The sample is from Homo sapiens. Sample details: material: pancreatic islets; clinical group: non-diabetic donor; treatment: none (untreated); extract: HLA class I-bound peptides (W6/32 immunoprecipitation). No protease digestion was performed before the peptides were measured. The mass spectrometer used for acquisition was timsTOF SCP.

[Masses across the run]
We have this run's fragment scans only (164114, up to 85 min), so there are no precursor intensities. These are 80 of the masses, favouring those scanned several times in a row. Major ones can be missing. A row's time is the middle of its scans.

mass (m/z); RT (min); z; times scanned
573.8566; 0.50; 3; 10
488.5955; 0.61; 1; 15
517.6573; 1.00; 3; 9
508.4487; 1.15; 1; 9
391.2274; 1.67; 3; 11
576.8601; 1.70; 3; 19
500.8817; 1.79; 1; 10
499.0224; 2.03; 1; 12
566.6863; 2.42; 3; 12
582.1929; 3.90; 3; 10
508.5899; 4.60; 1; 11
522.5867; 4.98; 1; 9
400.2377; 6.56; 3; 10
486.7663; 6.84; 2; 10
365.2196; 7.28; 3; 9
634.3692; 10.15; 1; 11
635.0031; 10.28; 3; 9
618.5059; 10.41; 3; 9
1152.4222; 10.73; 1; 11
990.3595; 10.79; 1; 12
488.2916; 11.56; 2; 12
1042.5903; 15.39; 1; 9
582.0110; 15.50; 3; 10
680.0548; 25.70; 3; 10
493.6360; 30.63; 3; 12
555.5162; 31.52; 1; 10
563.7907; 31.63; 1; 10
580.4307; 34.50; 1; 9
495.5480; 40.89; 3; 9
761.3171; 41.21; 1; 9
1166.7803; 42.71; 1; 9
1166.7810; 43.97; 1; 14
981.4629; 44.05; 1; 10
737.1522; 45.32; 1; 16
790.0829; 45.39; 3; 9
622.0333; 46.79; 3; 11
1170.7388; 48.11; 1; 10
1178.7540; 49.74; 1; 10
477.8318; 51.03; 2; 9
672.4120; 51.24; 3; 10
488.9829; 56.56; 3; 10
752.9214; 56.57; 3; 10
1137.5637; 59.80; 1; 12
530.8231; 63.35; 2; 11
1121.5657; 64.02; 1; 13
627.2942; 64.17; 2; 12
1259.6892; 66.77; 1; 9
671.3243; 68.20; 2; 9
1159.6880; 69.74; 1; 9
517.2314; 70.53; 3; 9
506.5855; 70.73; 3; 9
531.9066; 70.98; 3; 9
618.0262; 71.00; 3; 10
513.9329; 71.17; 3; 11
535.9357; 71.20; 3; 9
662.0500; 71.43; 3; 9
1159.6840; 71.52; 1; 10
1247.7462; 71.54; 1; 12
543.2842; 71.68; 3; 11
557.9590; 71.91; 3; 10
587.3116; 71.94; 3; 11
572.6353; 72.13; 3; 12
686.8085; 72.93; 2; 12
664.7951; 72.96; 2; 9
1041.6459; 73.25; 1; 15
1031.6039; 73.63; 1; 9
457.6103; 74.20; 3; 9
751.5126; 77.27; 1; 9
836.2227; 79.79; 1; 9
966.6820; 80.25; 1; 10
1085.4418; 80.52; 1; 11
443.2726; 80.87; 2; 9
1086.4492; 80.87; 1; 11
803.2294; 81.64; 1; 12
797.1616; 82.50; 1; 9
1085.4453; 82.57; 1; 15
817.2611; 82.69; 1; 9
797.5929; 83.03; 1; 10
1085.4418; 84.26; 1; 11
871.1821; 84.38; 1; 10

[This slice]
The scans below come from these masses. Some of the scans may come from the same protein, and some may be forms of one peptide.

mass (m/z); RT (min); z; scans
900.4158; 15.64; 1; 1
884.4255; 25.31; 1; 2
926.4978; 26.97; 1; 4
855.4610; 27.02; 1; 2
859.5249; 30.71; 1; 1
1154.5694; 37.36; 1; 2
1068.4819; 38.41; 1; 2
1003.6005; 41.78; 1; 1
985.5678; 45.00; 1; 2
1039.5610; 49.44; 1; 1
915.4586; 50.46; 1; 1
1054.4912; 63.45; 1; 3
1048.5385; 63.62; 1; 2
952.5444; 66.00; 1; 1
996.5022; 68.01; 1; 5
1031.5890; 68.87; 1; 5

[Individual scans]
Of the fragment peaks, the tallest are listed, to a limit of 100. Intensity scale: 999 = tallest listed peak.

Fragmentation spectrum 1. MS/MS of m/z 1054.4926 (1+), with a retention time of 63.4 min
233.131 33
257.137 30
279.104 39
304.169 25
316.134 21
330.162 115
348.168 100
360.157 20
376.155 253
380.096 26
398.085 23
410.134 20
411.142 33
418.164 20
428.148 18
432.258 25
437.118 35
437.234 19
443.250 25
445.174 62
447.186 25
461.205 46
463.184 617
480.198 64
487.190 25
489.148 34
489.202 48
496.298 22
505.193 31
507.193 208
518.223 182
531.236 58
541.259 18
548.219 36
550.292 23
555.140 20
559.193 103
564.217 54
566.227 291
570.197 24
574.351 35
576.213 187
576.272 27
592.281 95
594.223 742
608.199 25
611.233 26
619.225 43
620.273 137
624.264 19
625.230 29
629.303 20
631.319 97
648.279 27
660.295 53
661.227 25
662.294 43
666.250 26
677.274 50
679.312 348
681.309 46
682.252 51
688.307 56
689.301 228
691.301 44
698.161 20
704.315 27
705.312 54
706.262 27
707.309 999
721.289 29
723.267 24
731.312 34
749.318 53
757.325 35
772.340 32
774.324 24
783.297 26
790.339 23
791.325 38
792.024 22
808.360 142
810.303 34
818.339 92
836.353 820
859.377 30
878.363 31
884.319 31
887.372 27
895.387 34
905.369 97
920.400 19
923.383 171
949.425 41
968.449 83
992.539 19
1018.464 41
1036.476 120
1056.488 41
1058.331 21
Explained peaks: y3-H2O (330.162), int(DML) (360.157), int(PYD) (376.155), int(YDM) (410.134), y4-H2O (443.250), b4-H2O (445.174), int(MLES) (461.205), b4 (463.184), int(DMLE) (489.202), int(PYDM) (507.193), a5 (566.227), b5-H2O (576.213), b5 (594.223), int(PYDML) (620.273), a6 (679.312), b6-H2O (689.301), b6 (707.309), int(PYDMLE) (749.318), a7 (808.360), b7-H2O (818.339), b7 (836.353), a8 (895.387), b8-H2O (905.369), b8 (923.383), precursor-H2O (1036.476)
Proposed sequence: SPYDMLESI
Confidence in the match: fairly high, 95%
Competing matches: SPDYMLESI - very low, 5%
The peaks leave doubt about the order of one residue pair.
Source protein: Annexin A2 (ANXA2, P07355) (or a close relative)

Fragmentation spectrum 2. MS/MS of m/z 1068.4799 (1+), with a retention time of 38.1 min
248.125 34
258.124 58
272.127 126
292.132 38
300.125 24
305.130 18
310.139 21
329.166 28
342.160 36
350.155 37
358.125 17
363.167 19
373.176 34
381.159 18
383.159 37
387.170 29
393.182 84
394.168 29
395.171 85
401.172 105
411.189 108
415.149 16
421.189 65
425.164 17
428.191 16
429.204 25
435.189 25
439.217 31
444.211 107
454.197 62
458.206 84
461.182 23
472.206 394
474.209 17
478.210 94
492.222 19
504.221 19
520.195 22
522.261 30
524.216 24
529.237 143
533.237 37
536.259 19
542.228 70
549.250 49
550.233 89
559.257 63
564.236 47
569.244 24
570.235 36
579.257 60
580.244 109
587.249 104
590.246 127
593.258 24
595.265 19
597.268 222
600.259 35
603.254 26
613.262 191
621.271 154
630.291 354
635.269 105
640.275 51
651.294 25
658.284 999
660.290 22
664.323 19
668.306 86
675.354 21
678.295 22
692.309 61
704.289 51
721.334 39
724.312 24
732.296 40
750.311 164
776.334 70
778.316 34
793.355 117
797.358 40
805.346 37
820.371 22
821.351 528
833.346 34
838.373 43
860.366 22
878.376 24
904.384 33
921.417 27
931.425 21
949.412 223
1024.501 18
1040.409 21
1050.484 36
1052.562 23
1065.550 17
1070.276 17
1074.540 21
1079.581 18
Explained peaks: y2 (248.125), int(AW) (258.124), b3 (272.127), int(YQ) (292.132), int(WY) (350.155), a4 (373.176), b4-H2O (383.159), int(EAW) (387.170), y3-H2O (393.182), b4 (401.172), y3 (411.189), int(AWY) (421.189), a5 (444.211), b5-H2O (454.197), int(AEAW) (458.206), b5 (472.206), int(WYQ) (478.210), int(AWYQ) (549.250), int(EAWY) (550.233), y4-H2O (579.257), y4-NH3 (580.244), y4 (597.268), a6 (630.291), b6-H2O (640.275), b6 (658.284), y5 (668.306), a7 (793.355), y6 (797.358), b7 (821.351), a8 (921.417), b8 (949.412)
Proposed sequence: AEAEAWYQT
Confidence in the match: high, 99%
Source protein: Keratin, type II cytoskeletal 7 (KRT7, P08729) (or a close relative)

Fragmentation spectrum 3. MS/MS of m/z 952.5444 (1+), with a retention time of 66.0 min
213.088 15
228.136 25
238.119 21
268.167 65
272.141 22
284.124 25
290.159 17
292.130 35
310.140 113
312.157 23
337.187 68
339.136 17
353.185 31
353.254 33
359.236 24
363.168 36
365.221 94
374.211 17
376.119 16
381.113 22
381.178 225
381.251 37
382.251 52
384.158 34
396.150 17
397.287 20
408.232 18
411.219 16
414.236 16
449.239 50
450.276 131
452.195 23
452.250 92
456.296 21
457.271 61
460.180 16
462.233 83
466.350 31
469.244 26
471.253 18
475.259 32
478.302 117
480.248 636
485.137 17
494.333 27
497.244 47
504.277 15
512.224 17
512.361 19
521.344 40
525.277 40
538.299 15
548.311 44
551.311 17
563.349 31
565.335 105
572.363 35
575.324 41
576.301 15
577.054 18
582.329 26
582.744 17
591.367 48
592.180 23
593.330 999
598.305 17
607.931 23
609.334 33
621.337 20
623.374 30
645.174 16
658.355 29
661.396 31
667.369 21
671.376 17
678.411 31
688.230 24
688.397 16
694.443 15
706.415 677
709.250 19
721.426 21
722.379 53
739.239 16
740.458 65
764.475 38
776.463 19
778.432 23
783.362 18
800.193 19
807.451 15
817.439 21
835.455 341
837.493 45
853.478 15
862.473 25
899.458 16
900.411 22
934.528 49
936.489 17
Explained peaks: b2 (213.088), int(PAV) (268.167), b3 (310.140), a4 (353.185), b4-H2O (363.168), int(PPAV) (365.221), b4 (381.178), int(PAVL) (381.251), int(AVLL) (397.287), a5 (452.250), b5-H2O (462.233), int(PPAVL) (478.302), b5 (480.248), int(PAVLL) (494.333), a6 (565.335), y5 (572.363), b6-H2O (575.324), b6 (593.330), int(PAVLLE) (623.374), a7 (678.411), b7-H2O (688.397), b7 (706.415), y7 (740.458), a8 (807.451), b8-H2O (817.439), b8 (835.455), precursor-H2O (934.528)
Proposed sequence: DPPAVLLEV
Confidence in the match: high, 99%
Source protein: Low-density lipoprotein receptor-related protein 10 (LRP10, Q7Z4F1)

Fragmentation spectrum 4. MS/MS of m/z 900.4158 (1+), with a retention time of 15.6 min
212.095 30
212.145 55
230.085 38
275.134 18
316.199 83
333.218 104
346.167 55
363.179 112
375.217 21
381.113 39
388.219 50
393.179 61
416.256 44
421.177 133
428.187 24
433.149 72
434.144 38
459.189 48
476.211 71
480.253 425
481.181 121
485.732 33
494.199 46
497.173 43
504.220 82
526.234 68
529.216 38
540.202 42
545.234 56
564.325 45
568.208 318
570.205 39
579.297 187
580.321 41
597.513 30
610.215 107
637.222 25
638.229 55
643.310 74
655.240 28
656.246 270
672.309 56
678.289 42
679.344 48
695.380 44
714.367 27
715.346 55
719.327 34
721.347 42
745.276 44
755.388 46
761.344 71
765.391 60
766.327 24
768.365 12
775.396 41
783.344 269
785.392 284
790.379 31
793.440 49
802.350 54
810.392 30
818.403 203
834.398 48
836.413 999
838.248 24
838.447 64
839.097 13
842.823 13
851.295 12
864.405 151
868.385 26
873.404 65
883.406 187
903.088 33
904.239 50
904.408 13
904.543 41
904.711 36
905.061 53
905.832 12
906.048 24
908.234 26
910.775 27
Explained peaks: y3 (333.218), int(M[Oxidation]SK) (363.179), a4 (393.179), y4-CH4SO (416.256), b4 (421.177), y4 (480.253), b5-CH4SO (504.220), int(YM[Oxidation]SK) (526.234), b5 (568.208), b6-H2O (637.222), y5 (643.310), b6 (655.240), y6 (714.367), b7-NH3 (766.327), y7-NH3 (768.365), b7 (783.344), y7 (785.392), precursor-CH4SO (836.413), precursor-NH3 (883.406)
Proposed sequence: DAAYM[Oxidation]SKV
Confidence in the match: high, 99%
Source protein: Keratin, type II cytoskeletal 7 (KRT7, P08729) (or a close relative)

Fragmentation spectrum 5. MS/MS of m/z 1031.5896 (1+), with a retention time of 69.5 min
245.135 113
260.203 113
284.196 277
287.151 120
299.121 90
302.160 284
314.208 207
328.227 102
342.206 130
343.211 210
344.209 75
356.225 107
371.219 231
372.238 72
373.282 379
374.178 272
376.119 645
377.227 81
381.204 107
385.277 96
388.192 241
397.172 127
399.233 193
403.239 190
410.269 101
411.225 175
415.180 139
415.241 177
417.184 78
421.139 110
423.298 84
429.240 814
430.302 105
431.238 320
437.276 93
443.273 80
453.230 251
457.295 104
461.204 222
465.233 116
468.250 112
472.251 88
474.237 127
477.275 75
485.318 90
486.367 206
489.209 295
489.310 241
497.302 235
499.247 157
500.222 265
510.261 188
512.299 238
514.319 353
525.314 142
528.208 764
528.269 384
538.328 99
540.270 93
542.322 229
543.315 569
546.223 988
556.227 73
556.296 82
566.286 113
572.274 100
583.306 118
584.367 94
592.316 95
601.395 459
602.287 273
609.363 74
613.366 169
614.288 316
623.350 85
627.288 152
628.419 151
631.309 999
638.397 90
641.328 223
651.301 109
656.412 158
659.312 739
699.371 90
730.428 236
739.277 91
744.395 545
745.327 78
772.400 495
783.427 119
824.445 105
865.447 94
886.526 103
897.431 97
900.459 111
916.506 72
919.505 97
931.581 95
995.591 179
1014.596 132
Explained peaks: y2 (260.203), b3 (302.160), int(DLL) (342.206), y3 (373.282), int(LME) (374.178), int(MED) (376.119), y4 (486.367), int(LMED) (489.209), b5-H2O (528.208), b5 (546.223), y5-NH3 (584.367), y5 (601.395), a6 (631.309), b6 (659.312), y6 (730.428), a7 (744.395), b7 (772.400), b8 (900.459)
Proposed sequence: GLMEDLLKL
Confidence in the match: high, 99%
Source protein: Protein ELYS (AHCTF1, Q8WYP5)

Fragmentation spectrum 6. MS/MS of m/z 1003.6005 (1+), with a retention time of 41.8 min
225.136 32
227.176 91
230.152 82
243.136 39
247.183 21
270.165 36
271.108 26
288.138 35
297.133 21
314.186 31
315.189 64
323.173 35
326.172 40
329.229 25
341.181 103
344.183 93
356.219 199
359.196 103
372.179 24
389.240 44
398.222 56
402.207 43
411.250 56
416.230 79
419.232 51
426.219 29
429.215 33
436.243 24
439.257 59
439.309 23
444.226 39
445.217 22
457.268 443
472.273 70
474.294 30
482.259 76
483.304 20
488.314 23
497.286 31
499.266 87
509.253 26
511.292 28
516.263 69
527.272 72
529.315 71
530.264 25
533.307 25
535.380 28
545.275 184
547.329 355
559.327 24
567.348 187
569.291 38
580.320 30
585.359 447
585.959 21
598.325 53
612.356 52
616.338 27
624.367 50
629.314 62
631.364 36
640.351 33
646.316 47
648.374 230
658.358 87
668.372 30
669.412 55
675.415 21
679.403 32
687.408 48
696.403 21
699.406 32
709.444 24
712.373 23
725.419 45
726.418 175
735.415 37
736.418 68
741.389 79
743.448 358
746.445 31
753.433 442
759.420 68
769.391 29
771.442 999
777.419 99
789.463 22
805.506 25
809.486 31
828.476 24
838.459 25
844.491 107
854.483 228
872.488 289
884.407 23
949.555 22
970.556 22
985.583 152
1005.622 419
Explained peaks: b2 (227.176), int(TK) (230.152), int(LE) (243.136), int(WT) (288.138), int(LET-H2O) (326.172), int(ETK-H2O) (341.181), int(LET) (344.183), b3 (356.219), int(ETK) (359.196), int(TKW-H2O) (398.222), int(TKW) (416.230), y3 (419.232), b4-H2O (439.257), b4 (457.268), int(LETK) (472.273), y4-H2O (529.315), int(ETKW) (545.275), y4 (547.329), b5-H2O (567.348), b5 (585.359), y5 (648.374), a6 (743.448), b6-H2O (753.433), b6 (771.442), y6 (777.419), a7 (844.491), b7-H2O (854.483), b7 (872.488), precursor-H2O (985.583)
Proposed sequence: LLETKWTL
Confidence in the match: high, 99%
Source protein: Keratin, type II cytoskeletal 7 (KRT7, P08729) (or a close relative)

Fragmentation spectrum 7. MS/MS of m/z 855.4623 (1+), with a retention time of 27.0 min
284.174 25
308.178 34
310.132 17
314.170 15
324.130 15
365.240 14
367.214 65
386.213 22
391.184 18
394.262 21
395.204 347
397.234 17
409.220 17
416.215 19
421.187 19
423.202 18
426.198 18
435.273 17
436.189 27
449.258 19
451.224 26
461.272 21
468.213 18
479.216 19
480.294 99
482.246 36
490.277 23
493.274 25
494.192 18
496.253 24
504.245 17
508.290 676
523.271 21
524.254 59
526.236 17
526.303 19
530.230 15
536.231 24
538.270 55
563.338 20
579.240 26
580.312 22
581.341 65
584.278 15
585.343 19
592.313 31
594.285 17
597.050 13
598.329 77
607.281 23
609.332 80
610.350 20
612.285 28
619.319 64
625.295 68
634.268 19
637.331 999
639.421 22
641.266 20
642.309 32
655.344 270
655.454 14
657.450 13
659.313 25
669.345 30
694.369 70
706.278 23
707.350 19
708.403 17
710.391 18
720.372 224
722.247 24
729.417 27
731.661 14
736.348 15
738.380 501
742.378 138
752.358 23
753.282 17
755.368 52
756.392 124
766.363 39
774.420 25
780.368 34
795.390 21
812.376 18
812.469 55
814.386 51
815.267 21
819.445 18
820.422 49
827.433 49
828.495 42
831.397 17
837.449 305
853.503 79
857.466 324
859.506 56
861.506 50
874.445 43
Explained peaks: int(GHL) (308.178), a4 (367.214), b4 (395.204), y4 (461.272), a5 (480.294), b5-H2O (490.277), b5 (508.290), y5-H2O (580.312), y5 (598.329), a6 (609.332), b6-H2O (619.319), b6 (637.331), y6 (655.344), a7 (710.391), b7-H2O (720.372), b7 (738.380), y7 (742.378), precursor-H2O (837.449)
Proposed sequence: LSGHLETV
Confidence in the match: high, 99%
Source protein: Annexin A2 (ANXA2, P07355) (or a close relative)

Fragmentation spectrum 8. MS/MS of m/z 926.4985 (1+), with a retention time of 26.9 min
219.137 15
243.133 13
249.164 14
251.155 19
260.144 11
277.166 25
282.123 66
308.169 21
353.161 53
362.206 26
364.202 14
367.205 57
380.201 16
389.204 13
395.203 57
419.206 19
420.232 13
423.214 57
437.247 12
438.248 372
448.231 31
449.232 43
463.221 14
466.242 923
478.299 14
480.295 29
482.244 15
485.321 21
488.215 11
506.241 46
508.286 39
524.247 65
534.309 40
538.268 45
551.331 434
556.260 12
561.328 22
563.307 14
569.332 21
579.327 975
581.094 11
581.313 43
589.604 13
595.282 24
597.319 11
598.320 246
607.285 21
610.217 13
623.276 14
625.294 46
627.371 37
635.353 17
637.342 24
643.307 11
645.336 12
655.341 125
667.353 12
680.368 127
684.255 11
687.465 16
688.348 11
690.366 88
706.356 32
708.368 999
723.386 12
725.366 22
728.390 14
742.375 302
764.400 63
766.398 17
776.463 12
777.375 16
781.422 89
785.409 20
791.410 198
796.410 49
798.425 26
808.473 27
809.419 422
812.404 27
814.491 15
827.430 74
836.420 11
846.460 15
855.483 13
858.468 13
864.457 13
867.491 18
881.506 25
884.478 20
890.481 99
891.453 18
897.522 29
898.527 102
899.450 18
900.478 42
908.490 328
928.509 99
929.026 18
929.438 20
Compared with scan 7, this peptide measures about 71.04 Da heavier. Shared peaks include scan 7's y5, y6 and y7. Shifted by that mass: scan 7's b4 to 466.242 (b5 here), b5 to 579.327 (b6 here), b6 to 708.368 (b7 here), b7 to 809.419 (b8 here).
Explained peaks: y2 (219.137), int(LE) (243.133), int(HL) (251.155), int(SGH) (282.123), int(GHL) (308.169), int(LSGH) (395.203), a5 (438.248), b5-H2O (448.231), b5 (466.242), a6 (551.331), b6 (579.327), y5 (598.320), y6 (655.341), a7 (680.368), b7-H2O (690.366), b7 (708.368), y7 (742.375), a8 (781.422), b8-H2O (791.410), b8 (809.419), precursor-H2O (908.490)
Proposed sequence: ALSGHLETV
Confidence in the match: high, 99%
Source protein: Annexin A2 (ANXA2, P07355) (or a close relative)

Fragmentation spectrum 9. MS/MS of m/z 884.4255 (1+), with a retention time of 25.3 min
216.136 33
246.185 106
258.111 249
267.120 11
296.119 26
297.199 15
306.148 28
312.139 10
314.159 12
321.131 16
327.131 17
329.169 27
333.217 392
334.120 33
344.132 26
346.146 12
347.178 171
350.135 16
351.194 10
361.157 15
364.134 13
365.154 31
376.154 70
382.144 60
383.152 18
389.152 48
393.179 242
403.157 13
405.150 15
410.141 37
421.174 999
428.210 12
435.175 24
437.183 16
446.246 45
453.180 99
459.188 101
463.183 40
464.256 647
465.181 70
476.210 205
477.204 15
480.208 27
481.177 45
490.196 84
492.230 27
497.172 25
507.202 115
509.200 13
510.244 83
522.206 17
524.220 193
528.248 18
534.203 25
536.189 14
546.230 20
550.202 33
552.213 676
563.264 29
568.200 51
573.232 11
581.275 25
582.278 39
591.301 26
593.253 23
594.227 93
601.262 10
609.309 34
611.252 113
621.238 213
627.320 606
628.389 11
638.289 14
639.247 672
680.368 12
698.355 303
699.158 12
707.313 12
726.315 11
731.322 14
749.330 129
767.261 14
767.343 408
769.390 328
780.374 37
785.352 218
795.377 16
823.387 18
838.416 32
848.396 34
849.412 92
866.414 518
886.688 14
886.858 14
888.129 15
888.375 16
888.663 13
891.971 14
Against scan 4, the neutral mass is about 15.99 Da lighter. The peaks in common include scan 4's b4 and y3. Shifted by that mass: that scan's b5 to 552.213, b6 to 639.247, b7 to 767.343, y4 to 464.256, y5 to 627.320.
Explained peaks: int(SK) (216.136), y2 (246.185), b3 (258.111), int(AAY) (306.148), int(MSK-H2O) (329.169), y3 (333.217), int(MSK) (347.178), int(YMS-H2O) (364.134), int(YMS) (382.144), int(YMS) isotope (383.152), a4 (393.179), b4-H2O (403.157), b4 (421.174), int(AAYM) (437.183), y4-H2O (446.246), int(AYMS) (453.180), y4 (464.256), int(YMSK) (510.244), a5 (524.220), b5-H2O (534.203), b5 (552.213), y5-H2O (609.309), a6 (611.252), b6-H2O (621.238), y5 (627.320), b6 (639.247), y6 (698.355), b7-H2O (749.330), b7 (767.343), y7 (769.390), precursor-H2O (866.414)
Proposed sequence: DAAYMSKV
Confidence in the match: high, 99%
Source protein: Keratin, type II cytoskeletal 7 (KRT7, P08729) (or a close relative)

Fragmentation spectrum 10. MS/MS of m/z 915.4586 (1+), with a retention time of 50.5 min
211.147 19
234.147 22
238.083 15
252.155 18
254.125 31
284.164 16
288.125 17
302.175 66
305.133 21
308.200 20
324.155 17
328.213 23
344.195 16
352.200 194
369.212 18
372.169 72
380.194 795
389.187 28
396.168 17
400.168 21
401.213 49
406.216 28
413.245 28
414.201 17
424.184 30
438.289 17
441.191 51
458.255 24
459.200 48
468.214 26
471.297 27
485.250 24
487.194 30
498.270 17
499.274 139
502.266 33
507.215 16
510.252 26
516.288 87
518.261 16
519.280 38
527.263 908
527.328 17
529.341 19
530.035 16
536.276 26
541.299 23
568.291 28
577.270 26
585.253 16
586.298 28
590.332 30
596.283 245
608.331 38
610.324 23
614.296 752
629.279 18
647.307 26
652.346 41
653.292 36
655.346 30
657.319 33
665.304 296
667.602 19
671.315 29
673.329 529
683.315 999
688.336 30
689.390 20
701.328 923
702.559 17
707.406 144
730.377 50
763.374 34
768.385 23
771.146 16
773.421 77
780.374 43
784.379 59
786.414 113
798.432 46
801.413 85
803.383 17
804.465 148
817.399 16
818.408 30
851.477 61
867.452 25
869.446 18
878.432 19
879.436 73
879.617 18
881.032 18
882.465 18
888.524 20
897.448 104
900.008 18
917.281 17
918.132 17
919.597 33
Explained peaks: y3-H2O (284.164), y3 (302.175), a3 (352.200), int(HFS) (372.169), b3 (380.194), int(HFSS) (459.200), int(IHFS) (485.250), a4 (499.274), y5-H2O (518.261), b4 (527.263), y5 (536.276), a5 (586.298), b5-H2O (596.283), b5 (614.296), y6 (673.329), b6-H2O (683.315), b6 (701.328), b7-H2O (780.374), y7 (786.414), precursor-H2O (897.448)
Proposed sequence: [Acetyl]-SIHFSSPV
Confidence in the match: high, 99%
Source protein: Keratin, type II cytoskeletal 7 (KRT7, P08729) (or a close relative)

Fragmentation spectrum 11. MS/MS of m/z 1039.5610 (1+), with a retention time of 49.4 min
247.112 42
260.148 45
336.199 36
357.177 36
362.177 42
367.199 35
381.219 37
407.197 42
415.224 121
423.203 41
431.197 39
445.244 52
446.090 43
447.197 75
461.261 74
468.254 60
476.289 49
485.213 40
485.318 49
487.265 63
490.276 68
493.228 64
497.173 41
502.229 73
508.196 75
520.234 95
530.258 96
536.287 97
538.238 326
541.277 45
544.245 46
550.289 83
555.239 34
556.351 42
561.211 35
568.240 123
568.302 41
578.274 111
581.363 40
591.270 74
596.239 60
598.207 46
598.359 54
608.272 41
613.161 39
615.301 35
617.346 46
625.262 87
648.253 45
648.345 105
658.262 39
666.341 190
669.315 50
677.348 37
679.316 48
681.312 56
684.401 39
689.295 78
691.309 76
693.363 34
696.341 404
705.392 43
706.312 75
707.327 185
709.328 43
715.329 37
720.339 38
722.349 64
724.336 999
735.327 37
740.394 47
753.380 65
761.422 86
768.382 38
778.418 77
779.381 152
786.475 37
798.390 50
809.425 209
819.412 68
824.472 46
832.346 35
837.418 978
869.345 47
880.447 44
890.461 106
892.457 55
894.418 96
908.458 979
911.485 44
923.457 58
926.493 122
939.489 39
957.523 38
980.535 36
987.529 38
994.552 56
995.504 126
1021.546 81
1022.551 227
Explained peaks: b2 (260.148), int(DSVL) (415.224), b3 (423.203), int(MYDS) (497.173), b4-H2O (520.234), b4 (538.238), y6 (617.346), b5 (625.262), a6 (696.341), b6-H2O (706.312), b6-NH3 (707.327), b6 (724.336), a7 (809.425), b7-H2O (819.412), b7 (837.418), b8-H2O (890.461), b8 (908.458), y8 (911.485), precursor-H2O (1021.546), precursor-NH3 (1022.551)
Proposed sequence: KMYDSVLAL
Confidence in the match: high, 99%
Source protein: Claudin-7 (CLDN7, O95471)

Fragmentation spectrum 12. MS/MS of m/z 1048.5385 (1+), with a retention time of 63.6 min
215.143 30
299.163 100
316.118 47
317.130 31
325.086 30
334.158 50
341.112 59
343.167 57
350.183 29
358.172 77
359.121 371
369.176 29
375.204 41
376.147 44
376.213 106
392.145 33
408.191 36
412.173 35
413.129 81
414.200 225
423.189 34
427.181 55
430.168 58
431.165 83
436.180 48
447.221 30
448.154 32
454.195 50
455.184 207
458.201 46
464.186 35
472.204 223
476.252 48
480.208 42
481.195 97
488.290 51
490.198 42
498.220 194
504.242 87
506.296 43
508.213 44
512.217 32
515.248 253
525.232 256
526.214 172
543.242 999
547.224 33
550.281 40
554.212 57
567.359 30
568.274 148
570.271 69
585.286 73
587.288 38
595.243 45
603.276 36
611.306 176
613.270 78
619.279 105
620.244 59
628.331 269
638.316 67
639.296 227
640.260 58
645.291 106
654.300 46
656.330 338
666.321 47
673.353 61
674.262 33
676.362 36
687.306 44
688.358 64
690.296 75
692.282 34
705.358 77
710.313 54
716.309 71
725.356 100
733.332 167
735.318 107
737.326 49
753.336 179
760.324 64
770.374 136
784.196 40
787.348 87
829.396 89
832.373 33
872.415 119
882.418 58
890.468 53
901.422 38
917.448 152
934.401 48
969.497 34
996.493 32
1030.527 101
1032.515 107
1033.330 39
Explained peaks: int(NDE-H2O) (341.112), int(LND) (343.167), int(NDE) (359.121), y3-H2O (375.204), b4 (414.200), int(LNDE) (472.204), y4-H2O (488.290), int(EINF) (504.242), y4 (506.296), a5 (515.248), b5-H2O (525.232), b5-NH3 (526.214), b5 (543.242), a6 (628.331), b6-H2O (638.316), b6-NH3 (639.296), b6 (656.330), y6-NH3 (733.332), b7-NH3 (753.336), b7 (770.374), b8 (917.448), precursor-H2O (1030.527)
Proposed sequence: ALNDEINFL
Confidence in the match: high, 99%
Source protein: Keratin, type II cytoskeletal 7 (KRT7, P08729) (or a close relative)

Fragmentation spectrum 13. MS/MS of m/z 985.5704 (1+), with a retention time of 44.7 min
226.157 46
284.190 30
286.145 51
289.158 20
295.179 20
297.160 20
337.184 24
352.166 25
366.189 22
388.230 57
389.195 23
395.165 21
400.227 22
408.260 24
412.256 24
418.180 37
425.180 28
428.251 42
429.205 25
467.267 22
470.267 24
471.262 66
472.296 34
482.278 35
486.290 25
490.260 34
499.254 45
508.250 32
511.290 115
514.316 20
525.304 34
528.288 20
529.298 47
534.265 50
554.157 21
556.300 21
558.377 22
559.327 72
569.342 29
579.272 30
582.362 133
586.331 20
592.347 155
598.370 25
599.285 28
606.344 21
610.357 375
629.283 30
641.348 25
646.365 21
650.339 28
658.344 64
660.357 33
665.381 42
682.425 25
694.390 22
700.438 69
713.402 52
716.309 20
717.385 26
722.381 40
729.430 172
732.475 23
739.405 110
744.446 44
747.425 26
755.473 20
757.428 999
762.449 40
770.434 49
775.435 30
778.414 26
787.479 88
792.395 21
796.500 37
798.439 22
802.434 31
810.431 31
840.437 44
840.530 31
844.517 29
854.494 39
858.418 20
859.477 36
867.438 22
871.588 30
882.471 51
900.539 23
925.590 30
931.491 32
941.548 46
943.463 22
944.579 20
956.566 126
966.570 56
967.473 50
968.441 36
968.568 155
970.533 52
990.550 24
Explained peaks: int(PK) (226.157), b3 (286.145), int(SPKV) (412.256), int(PKVF) (472.296), b5 (511.290), int(PKVFP) (569.342), a6 (582.362), b6-H2O (592.347), b6 (610.357), y6 (700.438), a7 (729.430), b7-H2O (739.405), b7 (757.428), y7-NH3 (770.434), y7 (787.479), b8 (854.494), precursor-NH3 (968.568)
Proposed sequence: PTSPKVFPL
Confidence in the match: high, 99%
Source protein: Immunoglobulin heavy constant alpha 1 (IGHA1, P01876) (or a close relative)

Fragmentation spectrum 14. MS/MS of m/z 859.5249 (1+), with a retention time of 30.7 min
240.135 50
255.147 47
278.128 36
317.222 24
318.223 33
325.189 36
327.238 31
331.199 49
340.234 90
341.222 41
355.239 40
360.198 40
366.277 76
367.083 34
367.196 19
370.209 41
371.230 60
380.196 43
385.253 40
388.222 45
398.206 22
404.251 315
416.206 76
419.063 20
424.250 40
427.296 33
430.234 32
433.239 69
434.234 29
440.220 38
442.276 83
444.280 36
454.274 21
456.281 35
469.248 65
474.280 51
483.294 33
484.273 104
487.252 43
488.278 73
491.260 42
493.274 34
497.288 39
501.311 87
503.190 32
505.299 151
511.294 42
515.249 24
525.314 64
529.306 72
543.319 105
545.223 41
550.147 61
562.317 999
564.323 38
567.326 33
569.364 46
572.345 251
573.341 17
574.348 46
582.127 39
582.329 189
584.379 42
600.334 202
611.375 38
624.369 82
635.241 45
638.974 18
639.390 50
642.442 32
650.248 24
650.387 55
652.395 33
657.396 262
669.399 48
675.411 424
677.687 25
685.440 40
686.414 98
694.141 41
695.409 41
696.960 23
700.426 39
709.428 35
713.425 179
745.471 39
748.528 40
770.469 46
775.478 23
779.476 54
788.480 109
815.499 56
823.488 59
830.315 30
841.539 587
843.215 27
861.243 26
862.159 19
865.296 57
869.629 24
Explained peaks: y3 (317.222), a4 (327.238), b4 (355.239), y4 (404.251), b5 (456.281), y5-NH3 (488.278), y5 (505.299), b6-H2O (525.314), b6 (543.319), y6 (562.317), a7 (572.345), a7 isotope (573.341), b7-H2O (582.329), b7 (600.334), y7-H2O (657.396), y7 (675.411), b8-H2O (695.409), b8 (713.425), y8-H2O (770.469), y8 (788.480), precursor-H2O (841.539)
Proposed sequence: ALLGTSGLK
Confidence in the match: high, 99%
Source protein: Death-associated protein kinase 3 (DAPK3, O43293)

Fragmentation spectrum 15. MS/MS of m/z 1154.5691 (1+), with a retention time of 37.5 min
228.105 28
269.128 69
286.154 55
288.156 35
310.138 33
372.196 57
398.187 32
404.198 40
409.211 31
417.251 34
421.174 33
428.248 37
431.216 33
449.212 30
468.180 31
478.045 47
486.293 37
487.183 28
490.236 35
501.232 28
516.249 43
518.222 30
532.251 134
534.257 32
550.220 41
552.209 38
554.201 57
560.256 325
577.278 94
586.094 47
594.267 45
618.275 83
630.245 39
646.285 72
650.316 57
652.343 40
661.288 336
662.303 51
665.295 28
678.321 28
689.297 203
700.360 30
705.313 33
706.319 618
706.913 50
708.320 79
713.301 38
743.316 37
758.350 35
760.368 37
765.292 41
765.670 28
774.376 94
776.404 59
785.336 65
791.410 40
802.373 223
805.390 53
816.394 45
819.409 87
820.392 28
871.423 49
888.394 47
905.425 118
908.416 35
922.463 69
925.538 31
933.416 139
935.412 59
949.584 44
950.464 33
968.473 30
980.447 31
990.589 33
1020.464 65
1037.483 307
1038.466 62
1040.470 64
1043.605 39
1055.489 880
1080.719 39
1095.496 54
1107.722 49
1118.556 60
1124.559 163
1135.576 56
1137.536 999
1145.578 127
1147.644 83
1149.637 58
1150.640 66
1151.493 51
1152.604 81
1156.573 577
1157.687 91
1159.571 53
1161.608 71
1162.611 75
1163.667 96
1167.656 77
Explained peaks: b2 (286.154), int(EYQ) (421.174), int(YQEL) (534.257), int(EYQE) (550.220), b4-NH3 (560.256), b4 (577.278), a5 (678.321), b5-NH3 (689.297), b5 (706.319), a6 (791.410), b6-NH3 (802.373), b6 (819.409), b7-NH3 (933.416), y8-H2O (980.447), b8-NH3 (1020.464), b8 (1037.483), precursor-NH3 (1137.536)
Proposed sequence: REYQELMSV
Confidence in the match: high, 99%
Source protein: Keratin, type II cytoskeletal 7 (KRT7, P08729) (or a close relative)

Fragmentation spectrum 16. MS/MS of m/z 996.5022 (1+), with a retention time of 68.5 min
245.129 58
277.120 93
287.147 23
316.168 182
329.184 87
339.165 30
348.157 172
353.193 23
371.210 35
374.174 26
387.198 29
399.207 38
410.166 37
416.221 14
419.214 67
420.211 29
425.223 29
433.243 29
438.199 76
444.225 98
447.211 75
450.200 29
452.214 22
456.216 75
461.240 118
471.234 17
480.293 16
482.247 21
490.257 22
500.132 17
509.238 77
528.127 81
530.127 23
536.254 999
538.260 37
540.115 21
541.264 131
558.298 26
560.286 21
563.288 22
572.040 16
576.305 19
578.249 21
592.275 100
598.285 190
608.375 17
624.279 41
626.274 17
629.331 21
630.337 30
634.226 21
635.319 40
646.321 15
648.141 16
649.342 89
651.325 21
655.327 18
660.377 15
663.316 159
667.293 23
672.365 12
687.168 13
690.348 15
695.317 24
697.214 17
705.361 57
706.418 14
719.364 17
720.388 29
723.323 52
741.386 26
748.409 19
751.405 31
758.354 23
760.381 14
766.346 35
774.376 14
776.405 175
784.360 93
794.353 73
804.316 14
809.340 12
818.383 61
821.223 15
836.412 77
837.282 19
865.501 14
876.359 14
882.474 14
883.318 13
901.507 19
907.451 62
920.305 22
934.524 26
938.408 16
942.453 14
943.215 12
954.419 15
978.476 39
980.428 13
Explained peaks: b2 (277.120), int(PFA) (316.168), b3 (348.157), a4 (433.243), int(PFAM) (447.211), b4 (461.240), y5 (536.254), b5 (558.298), y6 (649.342), b6 (705.361), y7 (720.388), a7 (748.409), b7 (776.405), b8 (907.451), precursor-H2O (978.476)
Proposed sequence: FEALPFAMA
Confidence in the match: high, 99%
Source protein: Probable E3 ubiquitin-protein ligase HECTD4 (HECTD4, Q9Y4D8)

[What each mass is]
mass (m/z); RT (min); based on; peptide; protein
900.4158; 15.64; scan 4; DAAYM[Oxidation]SKV; KRT7 (or a close relative)
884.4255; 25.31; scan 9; DAAYMSKV; KRT7 (or a close relative)
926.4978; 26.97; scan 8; ALSGHLETV; ANXA2 (or a close relative)
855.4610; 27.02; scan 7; LSGHLETV; ANXA2 (or a close relative)
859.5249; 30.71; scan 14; ALLGTSGLK; DAPK3
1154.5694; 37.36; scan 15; REYQELMSV; KRT7 (or a close relative)
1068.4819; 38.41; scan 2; AEAEAWYQT; KRT7 (or a close relative)
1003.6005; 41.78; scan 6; LLETKWTL; KRT7 (or a close relative)
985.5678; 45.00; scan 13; PTSPKVFPL; IGHA1 (or a close relative)
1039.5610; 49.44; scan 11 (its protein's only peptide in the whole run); KMYDSVLAL; CLDN7 (rests on one peptide)
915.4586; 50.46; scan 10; [Acetyl]-SIHFSSPV; KRT7 (or a close relative)
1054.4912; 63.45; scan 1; SPYDMLESI; ANXA2 (or a close relative)
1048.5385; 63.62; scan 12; ALNDEINFL; KRT7 (or a close relative)
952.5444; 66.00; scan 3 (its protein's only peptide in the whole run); DPPAVLLEV; LRP10 (rests on one peptide)
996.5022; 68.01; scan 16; FEALPFAMA; HECTD4
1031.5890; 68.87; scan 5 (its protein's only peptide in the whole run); GLMEDLLKL; AHCTF1 (rests on one peptide)

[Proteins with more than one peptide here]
- Scans 1, 7 and 8: 3 peptides of Annexin A2 (ANXA2, P07355). These scans cover residues 90-98 and 236-244 of its 339 residues. Each could also come from a close relative.
- Scans 2, 4, 6, 9, 10, 12 and 15: 6 peptides of Keratin, type II cytoskeletal 7 (KRT7, P08729). These scans cover residues 2-9, 118-125, 202-209, 217-225, 277-285 and 373-381 of its 469 residues. 2 of the peptides could also come from a close relative.